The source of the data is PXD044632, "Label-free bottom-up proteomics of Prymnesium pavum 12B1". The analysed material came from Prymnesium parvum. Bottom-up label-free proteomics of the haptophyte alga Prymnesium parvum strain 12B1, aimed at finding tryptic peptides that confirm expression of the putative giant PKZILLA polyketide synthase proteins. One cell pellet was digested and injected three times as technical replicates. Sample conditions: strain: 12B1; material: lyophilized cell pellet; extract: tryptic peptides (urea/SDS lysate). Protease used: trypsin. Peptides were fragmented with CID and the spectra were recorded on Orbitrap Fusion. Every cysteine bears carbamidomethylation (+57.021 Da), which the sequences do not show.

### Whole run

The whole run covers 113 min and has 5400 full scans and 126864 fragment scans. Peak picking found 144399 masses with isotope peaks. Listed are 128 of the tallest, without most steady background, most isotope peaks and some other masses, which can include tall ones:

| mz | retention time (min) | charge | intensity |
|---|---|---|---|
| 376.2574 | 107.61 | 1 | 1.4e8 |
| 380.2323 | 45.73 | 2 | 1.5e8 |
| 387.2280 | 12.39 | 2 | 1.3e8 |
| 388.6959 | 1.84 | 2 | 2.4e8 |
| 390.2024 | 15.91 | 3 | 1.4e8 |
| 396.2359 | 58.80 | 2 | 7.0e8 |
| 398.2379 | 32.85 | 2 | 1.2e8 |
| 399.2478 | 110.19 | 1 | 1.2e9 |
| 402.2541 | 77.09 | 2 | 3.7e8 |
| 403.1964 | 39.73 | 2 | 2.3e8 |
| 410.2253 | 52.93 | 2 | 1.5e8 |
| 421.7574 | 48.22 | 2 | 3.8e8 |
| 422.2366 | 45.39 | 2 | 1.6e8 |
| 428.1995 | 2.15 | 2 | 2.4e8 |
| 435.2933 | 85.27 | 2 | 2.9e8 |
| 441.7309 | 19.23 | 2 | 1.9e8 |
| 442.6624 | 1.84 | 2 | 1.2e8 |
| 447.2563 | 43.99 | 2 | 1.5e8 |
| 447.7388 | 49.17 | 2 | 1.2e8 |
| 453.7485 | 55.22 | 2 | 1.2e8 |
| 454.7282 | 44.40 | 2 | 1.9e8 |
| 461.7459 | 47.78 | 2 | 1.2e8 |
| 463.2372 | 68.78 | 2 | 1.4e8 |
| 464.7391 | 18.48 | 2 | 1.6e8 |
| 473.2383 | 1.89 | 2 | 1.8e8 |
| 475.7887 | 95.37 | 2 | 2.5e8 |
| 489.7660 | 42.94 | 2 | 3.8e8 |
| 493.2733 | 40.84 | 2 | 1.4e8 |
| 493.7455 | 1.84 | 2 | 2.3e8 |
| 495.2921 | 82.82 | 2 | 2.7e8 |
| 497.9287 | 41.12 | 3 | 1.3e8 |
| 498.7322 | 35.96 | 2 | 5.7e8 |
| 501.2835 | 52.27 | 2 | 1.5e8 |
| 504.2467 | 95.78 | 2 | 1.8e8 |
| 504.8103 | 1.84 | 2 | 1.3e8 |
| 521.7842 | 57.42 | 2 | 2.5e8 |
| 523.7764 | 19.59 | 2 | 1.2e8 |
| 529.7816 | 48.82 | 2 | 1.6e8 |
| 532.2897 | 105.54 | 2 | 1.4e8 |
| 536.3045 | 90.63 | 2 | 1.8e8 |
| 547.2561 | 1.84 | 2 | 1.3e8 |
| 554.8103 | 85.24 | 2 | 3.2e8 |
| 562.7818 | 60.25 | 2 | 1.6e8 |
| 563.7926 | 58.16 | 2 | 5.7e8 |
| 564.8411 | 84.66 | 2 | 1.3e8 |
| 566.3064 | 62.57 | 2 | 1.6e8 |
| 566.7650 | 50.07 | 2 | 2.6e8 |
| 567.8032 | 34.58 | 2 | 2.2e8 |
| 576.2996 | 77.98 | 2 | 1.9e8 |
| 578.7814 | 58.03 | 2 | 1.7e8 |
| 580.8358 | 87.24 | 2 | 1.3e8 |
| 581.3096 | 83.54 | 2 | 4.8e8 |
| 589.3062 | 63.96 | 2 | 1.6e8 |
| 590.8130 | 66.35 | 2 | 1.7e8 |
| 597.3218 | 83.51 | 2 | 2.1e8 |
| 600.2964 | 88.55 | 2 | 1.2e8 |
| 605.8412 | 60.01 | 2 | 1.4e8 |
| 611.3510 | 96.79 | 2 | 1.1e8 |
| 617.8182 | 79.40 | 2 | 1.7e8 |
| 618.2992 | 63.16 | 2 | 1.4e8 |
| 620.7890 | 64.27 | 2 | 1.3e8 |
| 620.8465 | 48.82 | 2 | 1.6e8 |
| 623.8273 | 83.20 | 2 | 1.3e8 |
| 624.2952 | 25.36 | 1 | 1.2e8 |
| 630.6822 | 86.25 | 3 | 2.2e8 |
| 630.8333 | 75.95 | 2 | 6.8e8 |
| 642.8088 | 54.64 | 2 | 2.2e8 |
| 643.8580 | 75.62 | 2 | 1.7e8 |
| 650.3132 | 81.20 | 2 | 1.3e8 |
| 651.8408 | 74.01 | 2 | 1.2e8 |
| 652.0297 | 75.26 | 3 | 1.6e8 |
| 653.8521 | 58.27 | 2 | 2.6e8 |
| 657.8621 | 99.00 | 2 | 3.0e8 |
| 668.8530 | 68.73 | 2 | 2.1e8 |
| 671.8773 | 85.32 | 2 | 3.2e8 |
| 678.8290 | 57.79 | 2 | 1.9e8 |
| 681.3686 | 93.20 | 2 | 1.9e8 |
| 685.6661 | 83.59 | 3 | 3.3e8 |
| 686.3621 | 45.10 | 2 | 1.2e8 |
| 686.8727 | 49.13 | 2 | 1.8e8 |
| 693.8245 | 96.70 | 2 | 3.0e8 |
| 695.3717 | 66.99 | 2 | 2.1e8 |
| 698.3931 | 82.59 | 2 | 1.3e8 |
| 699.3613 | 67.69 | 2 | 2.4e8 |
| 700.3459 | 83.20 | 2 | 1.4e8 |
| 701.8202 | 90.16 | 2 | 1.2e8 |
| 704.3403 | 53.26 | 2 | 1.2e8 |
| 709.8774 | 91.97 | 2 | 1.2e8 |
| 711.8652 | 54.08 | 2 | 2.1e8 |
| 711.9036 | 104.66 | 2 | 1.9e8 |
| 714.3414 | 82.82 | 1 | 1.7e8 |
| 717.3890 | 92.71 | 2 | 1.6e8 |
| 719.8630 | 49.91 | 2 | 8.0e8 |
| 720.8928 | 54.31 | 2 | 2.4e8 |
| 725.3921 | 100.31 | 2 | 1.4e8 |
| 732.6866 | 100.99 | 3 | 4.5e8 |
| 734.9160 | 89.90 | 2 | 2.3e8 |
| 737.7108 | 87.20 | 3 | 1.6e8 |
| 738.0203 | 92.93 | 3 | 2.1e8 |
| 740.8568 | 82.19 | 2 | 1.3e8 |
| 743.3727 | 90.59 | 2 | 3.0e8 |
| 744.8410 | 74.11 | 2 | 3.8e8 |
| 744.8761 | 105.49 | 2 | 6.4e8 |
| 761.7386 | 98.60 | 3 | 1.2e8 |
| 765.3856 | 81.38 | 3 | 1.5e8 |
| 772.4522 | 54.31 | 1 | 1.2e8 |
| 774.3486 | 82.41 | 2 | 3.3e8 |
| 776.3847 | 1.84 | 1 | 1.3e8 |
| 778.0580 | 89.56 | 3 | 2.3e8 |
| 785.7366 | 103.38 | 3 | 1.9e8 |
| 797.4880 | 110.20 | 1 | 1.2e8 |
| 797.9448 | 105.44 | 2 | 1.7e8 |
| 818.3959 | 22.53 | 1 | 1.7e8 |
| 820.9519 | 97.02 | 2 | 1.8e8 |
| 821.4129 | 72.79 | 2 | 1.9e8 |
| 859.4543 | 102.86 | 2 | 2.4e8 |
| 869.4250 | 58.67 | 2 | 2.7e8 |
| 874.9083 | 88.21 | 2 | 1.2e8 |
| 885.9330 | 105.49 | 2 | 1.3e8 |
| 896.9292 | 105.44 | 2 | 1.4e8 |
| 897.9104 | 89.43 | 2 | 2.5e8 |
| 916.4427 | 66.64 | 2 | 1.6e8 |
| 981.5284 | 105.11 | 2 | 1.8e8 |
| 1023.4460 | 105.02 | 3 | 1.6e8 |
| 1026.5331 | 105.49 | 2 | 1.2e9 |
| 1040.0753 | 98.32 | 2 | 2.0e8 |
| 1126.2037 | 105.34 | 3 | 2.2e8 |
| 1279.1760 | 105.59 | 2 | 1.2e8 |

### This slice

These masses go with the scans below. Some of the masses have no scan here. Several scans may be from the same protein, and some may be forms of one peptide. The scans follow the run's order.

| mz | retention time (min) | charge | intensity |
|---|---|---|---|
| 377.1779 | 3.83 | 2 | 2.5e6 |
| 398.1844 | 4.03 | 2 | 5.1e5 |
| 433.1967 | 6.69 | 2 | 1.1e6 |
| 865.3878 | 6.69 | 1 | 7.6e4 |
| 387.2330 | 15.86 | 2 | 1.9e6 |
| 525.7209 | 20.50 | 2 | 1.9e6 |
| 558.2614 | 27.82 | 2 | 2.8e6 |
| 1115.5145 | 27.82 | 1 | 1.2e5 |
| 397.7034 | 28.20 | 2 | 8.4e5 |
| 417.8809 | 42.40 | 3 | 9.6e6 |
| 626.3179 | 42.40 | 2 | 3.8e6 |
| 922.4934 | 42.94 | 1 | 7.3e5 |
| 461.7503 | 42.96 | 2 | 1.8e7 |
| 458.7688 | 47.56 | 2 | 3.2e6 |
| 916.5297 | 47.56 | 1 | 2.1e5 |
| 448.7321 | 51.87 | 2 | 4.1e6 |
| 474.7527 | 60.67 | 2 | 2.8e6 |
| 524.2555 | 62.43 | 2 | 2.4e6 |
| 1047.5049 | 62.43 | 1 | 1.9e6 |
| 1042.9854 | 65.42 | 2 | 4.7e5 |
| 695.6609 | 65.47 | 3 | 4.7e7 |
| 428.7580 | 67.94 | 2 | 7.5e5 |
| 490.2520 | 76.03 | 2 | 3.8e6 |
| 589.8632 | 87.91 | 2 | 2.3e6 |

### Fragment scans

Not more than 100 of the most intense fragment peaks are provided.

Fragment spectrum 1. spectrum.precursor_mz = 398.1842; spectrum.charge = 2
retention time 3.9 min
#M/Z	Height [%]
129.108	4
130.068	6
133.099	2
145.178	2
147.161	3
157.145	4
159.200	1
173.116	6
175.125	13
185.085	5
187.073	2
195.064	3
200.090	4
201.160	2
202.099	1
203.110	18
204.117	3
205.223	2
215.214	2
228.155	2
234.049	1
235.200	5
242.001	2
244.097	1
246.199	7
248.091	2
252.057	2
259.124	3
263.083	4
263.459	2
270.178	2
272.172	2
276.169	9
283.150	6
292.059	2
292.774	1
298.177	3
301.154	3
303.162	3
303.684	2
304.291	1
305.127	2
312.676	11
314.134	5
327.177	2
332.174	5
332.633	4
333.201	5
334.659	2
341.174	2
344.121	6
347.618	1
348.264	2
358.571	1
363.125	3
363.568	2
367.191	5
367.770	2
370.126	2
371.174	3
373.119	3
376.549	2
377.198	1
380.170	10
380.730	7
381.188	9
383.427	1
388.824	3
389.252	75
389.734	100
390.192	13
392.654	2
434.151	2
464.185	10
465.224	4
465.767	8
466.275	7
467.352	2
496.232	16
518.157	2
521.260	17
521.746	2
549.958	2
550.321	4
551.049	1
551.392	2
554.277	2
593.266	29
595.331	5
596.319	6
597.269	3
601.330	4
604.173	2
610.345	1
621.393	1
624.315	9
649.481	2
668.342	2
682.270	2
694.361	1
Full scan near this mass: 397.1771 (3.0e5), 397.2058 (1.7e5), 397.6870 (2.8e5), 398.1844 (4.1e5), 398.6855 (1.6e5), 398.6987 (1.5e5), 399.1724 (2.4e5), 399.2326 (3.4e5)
Leading candidate: TTEGMTR, fairly high
Source protein: Phytanoyl-CoA dioxygenase (AB1Y20_022965, A0AB34JEU7)
Assignments: 593.266 is y5 | 203.110 is b2 | 390.192 is y3-NH3 | 175.125 is y1 | 276.169 is y2 | 185.085 is b2-H2O | 314.134 is b3-H2O | 204.117 is b2 iso1

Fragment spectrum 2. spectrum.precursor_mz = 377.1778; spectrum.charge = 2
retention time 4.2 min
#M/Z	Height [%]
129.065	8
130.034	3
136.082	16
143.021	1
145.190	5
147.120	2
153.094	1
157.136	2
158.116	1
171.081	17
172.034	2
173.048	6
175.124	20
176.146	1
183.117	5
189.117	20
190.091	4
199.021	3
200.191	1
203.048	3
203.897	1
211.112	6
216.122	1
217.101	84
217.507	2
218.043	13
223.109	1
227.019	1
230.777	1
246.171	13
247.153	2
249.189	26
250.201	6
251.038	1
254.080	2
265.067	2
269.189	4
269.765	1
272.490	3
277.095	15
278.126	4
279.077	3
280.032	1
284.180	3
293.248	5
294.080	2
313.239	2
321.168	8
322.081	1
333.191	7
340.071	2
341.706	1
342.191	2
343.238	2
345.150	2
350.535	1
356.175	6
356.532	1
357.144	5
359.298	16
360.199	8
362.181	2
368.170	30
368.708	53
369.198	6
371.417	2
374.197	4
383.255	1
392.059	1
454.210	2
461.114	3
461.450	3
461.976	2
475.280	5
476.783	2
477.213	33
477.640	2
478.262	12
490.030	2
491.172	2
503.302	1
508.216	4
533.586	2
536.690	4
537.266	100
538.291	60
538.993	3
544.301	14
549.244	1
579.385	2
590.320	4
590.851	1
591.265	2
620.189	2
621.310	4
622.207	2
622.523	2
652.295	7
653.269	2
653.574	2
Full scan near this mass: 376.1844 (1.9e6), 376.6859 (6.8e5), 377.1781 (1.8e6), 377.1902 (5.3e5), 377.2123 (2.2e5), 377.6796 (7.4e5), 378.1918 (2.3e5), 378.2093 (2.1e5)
Leading candidate: TFGDSAR, medium
Source protein: Cyclic nucleotide-binding domain-containing protein (AB1Y20_017927, A0AB34JMM2), if the peptide is right
Assignments: 368.170 is prec-H2O^2 | 175.124 is y1 | 652.295 is y6 | 333.191 is y3 | 508.216 is b5

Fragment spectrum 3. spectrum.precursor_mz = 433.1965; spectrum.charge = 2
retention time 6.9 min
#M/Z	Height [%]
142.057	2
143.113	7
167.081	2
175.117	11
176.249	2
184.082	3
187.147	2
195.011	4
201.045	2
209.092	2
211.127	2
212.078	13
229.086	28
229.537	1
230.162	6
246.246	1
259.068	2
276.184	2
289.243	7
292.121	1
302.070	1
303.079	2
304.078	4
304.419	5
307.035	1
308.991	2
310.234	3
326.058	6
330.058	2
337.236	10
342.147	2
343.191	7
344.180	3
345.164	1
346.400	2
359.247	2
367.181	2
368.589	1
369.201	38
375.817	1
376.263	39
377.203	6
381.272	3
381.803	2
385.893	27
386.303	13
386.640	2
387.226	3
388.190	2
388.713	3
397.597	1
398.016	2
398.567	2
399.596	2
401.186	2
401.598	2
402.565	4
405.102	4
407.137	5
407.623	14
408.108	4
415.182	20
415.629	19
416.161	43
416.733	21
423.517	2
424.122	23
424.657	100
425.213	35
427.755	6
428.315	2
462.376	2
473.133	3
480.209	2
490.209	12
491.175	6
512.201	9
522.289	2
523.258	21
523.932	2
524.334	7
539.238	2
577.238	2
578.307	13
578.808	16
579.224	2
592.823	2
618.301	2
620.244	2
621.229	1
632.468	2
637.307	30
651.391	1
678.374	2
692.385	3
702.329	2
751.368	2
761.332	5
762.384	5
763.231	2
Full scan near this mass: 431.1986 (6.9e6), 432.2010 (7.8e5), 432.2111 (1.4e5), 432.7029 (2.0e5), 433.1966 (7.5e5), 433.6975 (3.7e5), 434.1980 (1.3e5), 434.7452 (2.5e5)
Leading candidate: NNNFSNR, fairly high
Source protein: Fibronectin type-III domain-containing protein (AB1Y20_005162, A0AB34J5E3)
Assignments: 637.307 is y5 | 229.086 is b2 | 523.258 is y4 | 490.209 is b4 | 175.117 is y1 | 367.181 is y6-H2O^2 | 577.238 is b5 | 751.368 is y6

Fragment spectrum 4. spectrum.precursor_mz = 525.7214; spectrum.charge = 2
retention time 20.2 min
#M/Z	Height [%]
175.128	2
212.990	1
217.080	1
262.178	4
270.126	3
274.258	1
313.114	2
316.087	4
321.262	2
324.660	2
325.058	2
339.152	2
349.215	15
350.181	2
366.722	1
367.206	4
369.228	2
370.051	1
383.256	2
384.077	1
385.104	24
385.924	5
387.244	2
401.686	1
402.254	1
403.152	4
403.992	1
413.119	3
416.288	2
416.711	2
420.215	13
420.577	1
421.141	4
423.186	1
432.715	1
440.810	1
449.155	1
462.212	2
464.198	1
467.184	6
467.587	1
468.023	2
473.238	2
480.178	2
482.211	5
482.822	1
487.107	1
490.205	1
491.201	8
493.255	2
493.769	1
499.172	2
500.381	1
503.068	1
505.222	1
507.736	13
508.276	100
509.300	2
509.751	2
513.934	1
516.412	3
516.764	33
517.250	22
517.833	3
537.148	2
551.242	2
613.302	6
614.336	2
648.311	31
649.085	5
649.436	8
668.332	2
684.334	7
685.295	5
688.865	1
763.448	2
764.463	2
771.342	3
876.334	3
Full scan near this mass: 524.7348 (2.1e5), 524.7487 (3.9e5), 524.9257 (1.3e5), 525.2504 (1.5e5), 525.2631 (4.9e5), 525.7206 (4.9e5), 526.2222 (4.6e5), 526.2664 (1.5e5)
Leading candidate: EGTDPMASDK, fairly high
Source protein: G protein gamma domain-containing protein (AB1Y20_021489, A0AB34JJP4)
Assignments: 648.311 is y6 | 420.215 is y4 | 403.152 is b4 | 324.660 is y6^2

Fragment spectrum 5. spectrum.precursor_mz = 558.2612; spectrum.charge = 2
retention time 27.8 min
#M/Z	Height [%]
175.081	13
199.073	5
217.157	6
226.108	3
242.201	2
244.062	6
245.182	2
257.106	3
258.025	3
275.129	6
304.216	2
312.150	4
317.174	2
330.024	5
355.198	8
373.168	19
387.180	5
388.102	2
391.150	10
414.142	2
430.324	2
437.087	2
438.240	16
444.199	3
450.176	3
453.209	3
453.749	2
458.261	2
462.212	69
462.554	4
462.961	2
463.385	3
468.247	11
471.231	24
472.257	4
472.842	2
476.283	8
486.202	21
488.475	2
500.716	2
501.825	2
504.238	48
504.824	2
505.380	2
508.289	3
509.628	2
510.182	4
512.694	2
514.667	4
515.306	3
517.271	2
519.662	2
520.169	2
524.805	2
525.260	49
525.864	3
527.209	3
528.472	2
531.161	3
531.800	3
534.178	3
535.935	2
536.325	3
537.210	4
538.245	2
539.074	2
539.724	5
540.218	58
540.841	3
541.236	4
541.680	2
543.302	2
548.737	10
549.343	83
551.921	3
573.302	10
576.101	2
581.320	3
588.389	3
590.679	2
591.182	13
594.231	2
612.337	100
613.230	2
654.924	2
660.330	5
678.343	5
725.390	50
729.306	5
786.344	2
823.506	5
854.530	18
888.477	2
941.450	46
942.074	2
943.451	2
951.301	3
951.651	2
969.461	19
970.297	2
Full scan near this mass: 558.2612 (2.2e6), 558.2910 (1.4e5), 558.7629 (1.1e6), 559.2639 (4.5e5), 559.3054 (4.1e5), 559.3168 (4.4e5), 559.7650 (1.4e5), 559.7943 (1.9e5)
Leading candidate: SSSELSSYQK, high
Source protein: Proteasome alpha-type subunits domain-containing protein (AB1Y20_015316, A0AB34JZS9)
Assignments: 725.390 is y6 | 525.260 is y4 | 504.238 is b5 | 941.450 is y8 | 471.231 is y8^2 | 969.461 is b9 | 438.240 is y3 | 391.150 is b4

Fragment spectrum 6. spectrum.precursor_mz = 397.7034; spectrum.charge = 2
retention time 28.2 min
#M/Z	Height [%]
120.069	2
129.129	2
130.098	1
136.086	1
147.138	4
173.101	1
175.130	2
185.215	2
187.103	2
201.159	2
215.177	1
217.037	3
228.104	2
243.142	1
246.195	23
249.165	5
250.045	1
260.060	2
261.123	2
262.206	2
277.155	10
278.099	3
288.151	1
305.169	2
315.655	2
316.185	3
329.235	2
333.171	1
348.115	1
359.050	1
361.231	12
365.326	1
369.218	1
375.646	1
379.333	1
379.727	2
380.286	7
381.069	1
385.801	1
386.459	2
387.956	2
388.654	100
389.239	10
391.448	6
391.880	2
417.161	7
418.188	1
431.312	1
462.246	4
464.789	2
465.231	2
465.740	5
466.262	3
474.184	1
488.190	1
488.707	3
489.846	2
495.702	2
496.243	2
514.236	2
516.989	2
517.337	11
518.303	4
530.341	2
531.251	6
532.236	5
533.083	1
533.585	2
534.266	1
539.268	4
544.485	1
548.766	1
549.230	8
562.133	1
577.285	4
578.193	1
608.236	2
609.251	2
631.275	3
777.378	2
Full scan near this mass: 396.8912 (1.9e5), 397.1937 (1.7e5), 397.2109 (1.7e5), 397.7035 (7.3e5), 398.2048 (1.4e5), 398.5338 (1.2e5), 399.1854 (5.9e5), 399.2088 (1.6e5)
Leading candidate: QGFTDVK, fairly high
Source protein: Inositol 1,4,5-trisphosphate receptor (AB1Y20_010572, A0AB34IS99)
Assignments: 549.230 is b5 | 417.161 is b4-NH3 | 462.246 is y4 | 631.275 is b6-NH3 | 305.169 is y5^2

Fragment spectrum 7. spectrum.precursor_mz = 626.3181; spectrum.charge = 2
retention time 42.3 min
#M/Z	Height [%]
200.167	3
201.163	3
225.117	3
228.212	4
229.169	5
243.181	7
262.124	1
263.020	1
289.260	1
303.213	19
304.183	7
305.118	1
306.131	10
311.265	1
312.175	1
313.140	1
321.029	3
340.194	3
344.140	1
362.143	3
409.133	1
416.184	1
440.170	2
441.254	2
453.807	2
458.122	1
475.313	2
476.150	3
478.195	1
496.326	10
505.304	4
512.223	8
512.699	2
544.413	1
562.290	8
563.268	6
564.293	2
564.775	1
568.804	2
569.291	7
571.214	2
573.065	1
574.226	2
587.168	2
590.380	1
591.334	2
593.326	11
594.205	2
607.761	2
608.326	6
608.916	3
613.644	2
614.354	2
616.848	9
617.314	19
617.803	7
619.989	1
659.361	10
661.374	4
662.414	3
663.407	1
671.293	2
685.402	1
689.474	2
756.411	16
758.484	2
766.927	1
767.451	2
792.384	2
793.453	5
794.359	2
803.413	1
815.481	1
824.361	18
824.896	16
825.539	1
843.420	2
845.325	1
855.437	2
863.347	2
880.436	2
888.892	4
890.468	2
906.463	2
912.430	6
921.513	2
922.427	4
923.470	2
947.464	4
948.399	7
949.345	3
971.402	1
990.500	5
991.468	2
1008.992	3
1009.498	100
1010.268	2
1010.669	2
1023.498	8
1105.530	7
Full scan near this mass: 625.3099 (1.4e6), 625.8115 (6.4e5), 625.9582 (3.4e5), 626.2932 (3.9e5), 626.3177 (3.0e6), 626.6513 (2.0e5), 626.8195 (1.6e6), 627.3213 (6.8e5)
Leading candidate: GGKPGVYPSFDK, high
Source protein: Chlorophyll a-b binding protein, chloroplastic (AB1Y20_000216, A0AB34K7V6)
Assignments: 1009.498 is y9 | 617.314 is prec-H2O^2 | 756.411 is b8 | 659.361 is b7 | 1105.530 is b11 | 569.291 is y10^2 | 617.803 is prec-NH3^2 | 912.430 is y8 | 990.500 is b10 | 340.194 is b4 | 843.420 is b9 | 991.468 is y9-H2O | 855.437 is y7

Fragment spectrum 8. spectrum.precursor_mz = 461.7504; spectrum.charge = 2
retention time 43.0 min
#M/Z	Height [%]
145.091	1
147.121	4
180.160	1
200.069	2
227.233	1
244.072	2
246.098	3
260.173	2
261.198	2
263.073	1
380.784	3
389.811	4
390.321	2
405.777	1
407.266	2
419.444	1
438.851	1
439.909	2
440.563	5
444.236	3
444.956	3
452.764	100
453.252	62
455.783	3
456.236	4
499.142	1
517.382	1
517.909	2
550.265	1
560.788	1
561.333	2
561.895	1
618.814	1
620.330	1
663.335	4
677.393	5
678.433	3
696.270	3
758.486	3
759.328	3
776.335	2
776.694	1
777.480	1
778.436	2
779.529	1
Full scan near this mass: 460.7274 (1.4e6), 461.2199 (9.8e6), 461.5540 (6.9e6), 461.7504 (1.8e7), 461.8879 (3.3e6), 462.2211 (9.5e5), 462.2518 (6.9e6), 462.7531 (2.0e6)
Leading candidate: SGTGNVFIK, high
Source protein: Polyadenylate-binding protein (AB1Y20_007523, A0AB34IY51)
Assignments: 452.764 is prec-H2O^2 | 453.252 is prec-NH3^2 | 677.393 is y6 | 663.335 is b7 | 407.266 is y3 | 778.436 is y7

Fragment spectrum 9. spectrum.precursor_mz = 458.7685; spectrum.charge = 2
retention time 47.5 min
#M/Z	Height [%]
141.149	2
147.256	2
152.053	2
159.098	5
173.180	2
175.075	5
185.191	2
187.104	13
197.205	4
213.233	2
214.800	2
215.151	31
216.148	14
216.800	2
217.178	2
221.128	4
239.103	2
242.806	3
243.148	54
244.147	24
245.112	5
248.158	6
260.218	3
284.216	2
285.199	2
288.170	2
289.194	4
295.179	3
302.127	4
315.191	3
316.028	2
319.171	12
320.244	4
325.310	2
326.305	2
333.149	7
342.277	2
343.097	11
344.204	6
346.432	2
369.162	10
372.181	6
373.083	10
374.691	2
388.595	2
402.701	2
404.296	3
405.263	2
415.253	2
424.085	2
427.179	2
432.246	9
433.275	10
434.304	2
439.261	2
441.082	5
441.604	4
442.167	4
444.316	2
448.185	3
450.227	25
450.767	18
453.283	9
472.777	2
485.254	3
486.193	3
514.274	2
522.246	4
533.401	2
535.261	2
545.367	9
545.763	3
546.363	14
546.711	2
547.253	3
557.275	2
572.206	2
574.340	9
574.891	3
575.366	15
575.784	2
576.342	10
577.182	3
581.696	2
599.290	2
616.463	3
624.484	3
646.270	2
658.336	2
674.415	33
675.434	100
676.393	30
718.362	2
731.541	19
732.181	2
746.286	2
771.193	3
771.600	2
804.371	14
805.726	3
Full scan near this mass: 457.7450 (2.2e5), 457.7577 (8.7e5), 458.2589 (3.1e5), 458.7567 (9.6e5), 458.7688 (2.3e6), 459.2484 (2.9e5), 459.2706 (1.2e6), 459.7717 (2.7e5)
Leading candidate: LEEIIATK, fairly high
Source protein: peptidylprolyl isomerase (AB1Y20_021047, A0AB34JJ14)
Assignments: 674.415 is y6 | 545.367 is y5 | 248.158 is y2 | 372.181 is b3 | 485.254 is b4 | 415.253 is y4-NH3

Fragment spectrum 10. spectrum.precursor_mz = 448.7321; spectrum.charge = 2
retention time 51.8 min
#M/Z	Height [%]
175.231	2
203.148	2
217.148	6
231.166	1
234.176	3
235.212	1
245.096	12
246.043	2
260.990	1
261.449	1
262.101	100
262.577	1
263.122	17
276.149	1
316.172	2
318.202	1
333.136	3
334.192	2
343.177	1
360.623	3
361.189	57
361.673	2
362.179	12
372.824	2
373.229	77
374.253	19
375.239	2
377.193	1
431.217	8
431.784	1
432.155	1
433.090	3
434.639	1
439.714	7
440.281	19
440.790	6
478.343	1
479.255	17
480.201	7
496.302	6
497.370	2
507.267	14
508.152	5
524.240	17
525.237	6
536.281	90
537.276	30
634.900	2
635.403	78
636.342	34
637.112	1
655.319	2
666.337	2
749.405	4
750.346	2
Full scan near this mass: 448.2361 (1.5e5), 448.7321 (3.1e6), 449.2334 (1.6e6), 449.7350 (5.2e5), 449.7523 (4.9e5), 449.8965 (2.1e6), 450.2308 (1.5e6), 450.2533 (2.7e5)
Leading candidate: FNVYPTR, fairly high
Source protein: Uncharacterized protein (AB1Y20_011128, A0AB34ILZ4)
Assignments: 536.281 is y4 | 373.229 is y3 | 361.189 is b3 | 537.276 is y4 iso1 | 524.240 is b4 | 245.096 is b2-NH3 | 362.179 is int(YPT) | 439.714 is prec-H2O^2 | 525.237 is b4 iso1 | 749.405 is y6 | 343.177 is b3-H2O

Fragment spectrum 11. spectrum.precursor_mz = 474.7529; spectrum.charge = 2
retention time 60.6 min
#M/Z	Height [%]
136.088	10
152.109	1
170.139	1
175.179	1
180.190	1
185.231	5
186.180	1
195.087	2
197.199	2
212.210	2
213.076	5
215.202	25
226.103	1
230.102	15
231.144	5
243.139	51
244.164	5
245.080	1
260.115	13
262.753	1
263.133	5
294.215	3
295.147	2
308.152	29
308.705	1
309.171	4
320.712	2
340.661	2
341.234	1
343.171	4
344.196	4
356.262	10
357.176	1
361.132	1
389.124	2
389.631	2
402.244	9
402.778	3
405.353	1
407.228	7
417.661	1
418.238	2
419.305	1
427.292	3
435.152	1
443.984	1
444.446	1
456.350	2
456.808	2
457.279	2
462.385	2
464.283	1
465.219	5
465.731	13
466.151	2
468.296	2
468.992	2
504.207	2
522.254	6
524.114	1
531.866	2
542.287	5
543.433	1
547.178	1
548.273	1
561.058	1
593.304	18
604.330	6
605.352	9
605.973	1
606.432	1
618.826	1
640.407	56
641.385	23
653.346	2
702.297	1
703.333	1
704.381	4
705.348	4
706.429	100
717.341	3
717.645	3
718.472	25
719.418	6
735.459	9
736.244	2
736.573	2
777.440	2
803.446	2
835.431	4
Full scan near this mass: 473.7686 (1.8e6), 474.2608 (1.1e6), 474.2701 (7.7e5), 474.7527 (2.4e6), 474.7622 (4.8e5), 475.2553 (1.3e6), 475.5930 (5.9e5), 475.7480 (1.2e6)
Leading candidate: LELADYPK, high
Source protein: Bromo domain-containing protein (AB1Y20_002754, A0AB34JBA4)
Assignments: 243.139 is b2 | 593.304 is y5 | 407.228 is y3 | 522.254 is y4 | 244.164 is y2 | 542.287 is b5 | 835.431 is y7 | 705.348 is b6

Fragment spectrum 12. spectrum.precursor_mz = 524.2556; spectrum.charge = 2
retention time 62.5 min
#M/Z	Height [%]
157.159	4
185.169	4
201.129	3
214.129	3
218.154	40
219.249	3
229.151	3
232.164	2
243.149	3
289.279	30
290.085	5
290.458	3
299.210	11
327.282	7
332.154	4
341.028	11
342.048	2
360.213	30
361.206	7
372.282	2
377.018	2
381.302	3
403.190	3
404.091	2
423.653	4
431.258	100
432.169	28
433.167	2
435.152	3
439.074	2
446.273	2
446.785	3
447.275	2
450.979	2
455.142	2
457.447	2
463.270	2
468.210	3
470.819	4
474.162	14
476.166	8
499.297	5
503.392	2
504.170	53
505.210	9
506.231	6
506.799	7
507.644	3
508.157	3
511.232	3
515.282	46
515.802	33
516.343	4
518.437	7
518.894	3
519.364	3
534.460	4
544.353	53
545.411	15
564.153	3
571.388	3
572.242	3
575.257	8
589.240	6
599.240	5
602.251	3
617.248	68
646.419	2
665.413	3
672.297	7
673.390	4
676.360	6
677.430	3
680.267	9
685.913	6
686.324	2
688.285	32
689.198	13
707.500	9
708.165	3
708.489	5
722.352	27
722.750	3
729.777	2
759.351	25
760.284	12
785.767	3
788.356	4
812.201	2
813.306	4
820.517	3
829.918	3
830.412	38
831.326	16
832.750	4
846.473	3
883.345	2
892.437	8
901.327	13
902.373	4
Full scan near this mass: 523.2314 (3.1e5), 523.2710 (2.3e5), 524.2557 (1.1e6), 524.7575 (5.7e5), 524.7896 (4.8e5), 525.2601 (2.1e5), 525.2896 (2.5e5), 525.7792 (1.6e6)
Leading candidate: [Gln->pyro-Glu]-QGGDYIAAAAK, fairly high
Source protein: Uncharacterized protein (AB1Y20_011558, A0AB34IJH0)
Assignments: 431.258 is y5 | 617.248 is b6 | 544.353 is y6 | 504.170 is b5 | 218.154 is y2 | 688.285 is b7 | 360.213 is y4 | 759.351 is b8 | 599.240 is b6-H2O | 813.306 is b9-NH3 | 403.190 is y8-NH3^2 | 201.129 is y2-NH3

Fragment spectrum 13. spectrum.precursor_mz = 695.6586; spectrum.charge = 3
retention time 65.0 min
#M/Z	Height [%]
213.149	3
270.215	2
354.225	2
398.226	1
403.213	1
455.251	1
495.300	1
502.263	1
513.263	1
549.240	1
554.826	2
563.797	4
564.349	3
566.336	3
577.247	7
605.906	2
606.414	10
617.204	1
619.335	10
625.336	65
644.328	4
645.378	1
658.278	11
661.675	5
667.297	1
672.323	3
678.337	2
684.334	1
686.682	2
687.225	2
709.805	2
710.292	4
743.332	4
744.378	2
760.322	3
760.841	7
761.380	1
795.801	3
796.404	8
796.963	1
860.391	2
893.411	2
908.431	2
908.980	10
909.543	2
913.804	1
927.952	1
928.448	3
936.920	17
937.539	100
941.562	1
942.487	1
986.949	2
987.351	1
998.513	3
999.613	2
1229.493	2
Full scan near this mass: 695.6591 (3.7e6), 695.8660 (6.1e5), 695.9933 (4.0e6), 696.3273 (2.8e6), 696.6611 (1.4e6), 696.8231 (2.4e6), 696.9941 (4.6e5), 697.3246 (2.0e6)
Leading candidate: IVGPQATGETCDIVMDHGGK, fairly high
Source protein: ferredoxin--NADP(+) reductase (AB1Y20_018307, A0AB34JQG2)
Assignments: 936.920 is y18^2 | 743.332 is y7 | 760.322 is y14^2 | 566.336 is b6 | 709.805 is y13^2 | 908.431 is y17^2 | 398.226 is y4 | 495.300 is b5 | 513.263 is y5 | 927.952 is y18-H2O^2

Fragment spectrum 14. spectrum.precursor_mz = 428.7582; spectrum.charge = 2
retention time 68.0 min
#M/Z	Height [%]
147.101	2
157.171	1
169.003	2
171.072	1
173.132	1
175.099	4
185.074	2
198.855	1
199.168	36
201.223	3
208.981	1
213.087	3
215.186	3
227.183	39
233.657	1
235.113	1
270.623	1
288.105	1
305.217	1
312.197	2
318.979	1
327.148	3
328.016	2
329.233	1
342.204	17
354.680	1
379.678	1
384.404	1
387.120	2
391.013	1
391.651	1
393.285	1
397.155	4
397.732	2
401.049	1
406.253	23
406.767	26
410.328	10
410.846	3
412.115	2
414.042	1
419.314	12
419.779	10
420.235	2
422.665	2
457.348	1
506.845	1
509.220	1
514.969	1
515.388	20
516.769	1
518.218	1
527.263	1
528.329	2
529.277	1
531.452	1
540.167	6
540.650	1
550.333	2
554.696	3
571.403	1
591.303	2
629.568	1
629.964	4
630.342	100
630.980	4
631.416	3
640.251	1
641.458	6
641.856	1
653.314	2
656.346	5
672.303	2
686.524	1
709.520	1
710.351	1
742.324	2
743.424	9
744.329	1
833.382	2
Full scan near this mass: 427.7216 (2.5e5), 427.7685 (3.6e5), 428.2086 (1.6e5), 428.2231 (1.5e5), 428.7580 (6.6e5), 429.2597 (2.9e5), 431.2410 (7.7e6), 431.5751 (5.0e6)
Leading candidate: none found

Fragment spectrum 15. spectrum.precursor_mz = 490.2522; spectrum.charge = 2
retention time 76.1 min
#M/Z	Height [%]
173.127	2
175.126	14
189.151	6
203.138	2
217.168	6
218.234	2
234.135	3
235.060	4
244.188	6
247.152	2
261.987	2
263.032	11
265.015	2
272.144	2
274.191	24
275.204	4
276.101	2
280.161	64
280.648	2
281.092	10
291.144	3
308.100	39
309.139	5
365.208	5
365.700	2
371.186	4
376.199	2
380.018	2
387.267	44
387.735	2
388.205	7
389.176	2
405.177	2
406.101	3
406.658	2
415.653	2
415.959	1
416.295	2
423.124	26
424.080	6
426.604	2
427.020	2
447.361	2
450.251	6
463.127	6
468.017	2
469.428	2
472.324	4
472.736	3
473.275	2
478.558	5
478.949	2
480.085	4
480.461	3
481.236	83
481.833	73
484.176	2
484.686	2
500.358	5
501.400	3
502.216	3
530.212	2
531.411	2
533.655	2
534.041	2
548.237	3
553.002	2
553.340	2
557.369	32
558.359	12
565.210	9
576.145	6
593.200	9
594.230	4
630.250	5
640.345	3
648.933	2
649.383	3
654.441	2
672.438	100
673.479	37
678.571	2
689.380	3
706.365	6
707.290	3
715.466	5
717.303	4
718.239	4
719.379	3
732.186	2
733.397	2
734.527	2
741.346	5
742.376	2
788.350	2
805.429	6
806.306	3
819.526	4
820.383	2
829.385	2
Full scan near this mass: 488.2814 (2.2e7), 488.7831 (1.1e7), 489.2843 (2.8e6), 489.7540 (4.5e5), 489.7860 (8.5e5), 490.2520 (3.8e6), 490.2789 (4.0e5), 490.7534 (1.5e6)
Leading candidate: CFDGLIVR, medium or CFDGIIVR, very low
The I/L forms fit the peaks equally well.
Source protein: DUF6815 domain-containing protein (AB1Y20_023403, A0AB34JDR4)
Assignments, assuming the first: 481.236 is prec-H2O^2 | 387.267 is y3 | 308.100 is b2 | 557.369 is y5 | 423.124 is b3 | 274.191 is y2 | 500.358 is y4

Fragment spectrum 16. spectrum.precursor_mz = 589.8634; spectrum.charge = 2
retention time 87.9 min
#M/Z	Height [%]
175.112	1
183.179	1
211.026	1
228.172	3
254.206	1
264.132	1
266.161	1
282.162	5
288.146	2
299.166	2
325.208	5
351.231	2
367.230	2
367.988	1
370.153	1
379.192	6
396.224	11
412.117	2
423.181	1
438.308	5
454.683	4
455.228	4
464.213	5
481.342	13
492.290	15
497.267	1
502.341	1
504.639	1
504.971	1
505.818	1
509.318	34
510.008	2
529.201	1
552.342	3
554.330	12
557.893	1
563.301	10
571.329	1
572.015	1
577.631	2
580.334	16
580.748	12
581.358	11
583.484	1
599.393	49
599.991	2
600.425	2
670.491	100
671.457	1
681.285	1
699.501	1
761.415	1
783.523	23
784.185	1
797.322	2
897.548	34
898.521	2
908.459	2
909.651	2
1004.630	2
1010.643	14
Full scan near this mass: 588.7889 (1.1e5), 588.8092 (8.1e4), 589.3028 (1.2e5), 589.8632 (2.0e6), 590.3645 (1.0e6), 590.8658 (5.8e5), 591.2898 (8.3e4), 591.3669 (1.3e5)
Leading candidate: APINIAPTLLR, high
Source protein: Vacuolar protein 8 (AB1Y20_008379, A0AB34ISZ0)
Assignments: 599.393 is y5 | 509.318 is b5 | 897.548 is y8 | 783.523 is y7 | 580.334 is b6 | 492.290 is b5-NH3 | 1010.643 is y9 | 554.330 is y10^2 | 396.224 is b4 | 581.358 is prec-NH3^2 | 563.301 is b6-NH3 | 379.192 is b4-NH3 | 1004.630 is b10 | 502.341 is y4 | 761.415 is b8-NH3 | 175.112 is y1 | 505.818 is y9^2

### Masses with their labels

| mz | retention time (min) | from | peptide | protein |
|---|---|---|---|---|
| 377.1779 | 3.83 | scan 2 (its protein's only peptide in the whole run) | TFGDSAR (uncertain) | Cyclic nucleotide-binding domain-containing protein (A0AB34JMM2), if the peptide is right (rests on one peptide) |
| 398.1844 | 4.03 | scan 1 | TTEGMTR | Phytanoyl-CoA dioxygenase (A0AB34JEU7) |
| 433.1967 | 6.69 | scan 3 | NNNFSNR | Fibronectin type-III domain-containing protein (A0AB34J5E3) |
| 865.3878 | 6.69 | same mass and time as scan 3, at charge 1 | NNNFSNR | Fibronectin type-III domain-containing protein (A0AB34J5E3) |
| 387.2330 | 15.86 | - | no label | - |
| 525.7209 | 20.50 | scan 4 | EGTDPMASDK | G protein gamma domain-containing protein (A0AB34JJP4) |
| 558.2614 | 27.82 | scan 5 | SSSELSSYQK | Proteasome alpha-type subunits domain-containing protein (A0AB34JZS9) |
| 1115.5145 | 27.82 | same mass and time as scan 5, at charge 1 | SSSELSSYQK | Proteasome alpha-type subunits domain-containing protein (A0AB34JZS9) |
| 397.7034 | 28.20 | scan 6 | QGFTDVK | Inositol 1,4,5-trisphosphate receptor (A0AB34IS99) |
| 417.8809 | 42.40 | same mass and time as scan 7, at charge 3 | GGKPGVYPSFDK | Chlorophyll a-b binding protein, chloroplastic (A0AB34K7V6) |
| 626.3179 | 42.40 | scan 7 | GGKPGVYPSFDK | Chlorophyll a-b binding protein, chloroplastic (A0AB34K7V6) |
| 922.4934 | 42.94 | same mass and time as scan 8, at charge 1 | SGTGNVFIK | Polyadenylate-binding protein (A0AB34IY51) |
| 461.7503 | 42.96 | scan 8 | SGTGNVFIK | Polyadenylate-binding protein (A0AB34IY51) |
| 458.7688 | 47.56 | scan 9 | LEEIIATK | peptidylprolyl isomerase (A0AB34JJ14) |
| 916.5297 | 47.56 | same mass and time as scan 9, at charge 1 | LEEIIATK | peptidylprolyl isomerase (A0AB34JJ14) |
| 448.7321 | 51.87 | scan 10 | FNVYPTR | Uncharacterized protein (A0AB34ILZ4) |
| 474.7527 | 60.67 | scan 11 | LELADYPK | Bromo domain-containing protein (A0AB34JBA4) |
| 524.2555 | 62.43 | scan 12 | [Gln->pyro-Glu]-QGGDYIAAAAK | Uncharacterized protein (A0AB34IJH0) |
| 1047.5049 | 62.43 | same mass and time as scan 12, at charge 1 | [Gln->pyro-Glu]-QGGDYIAAAAK | Uncharacterized protein (A0AB34IJH0) |
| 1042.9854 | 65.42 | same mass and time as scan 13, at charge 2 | IVGPQATGETCDIVMDHGGK | ferredoxin--NADP(+) reductase (A0AB34JQG2) |
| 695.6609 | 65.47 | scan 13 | IVGPQATGETCDIVMDHGGK | ferredoxin--NADP(+) reductase (A0AB34JQG2) |
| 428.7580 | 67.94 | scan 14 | no label | - |
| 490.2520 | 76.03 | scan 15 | CFDGLIVR (I or L uncertain) | DUF6815 domain-containing protein (A0AB34JDR4) |
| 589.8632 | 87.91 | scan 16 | APINIAPTLLR | Vacuolar protein 8 (A0AB34ISZ0) |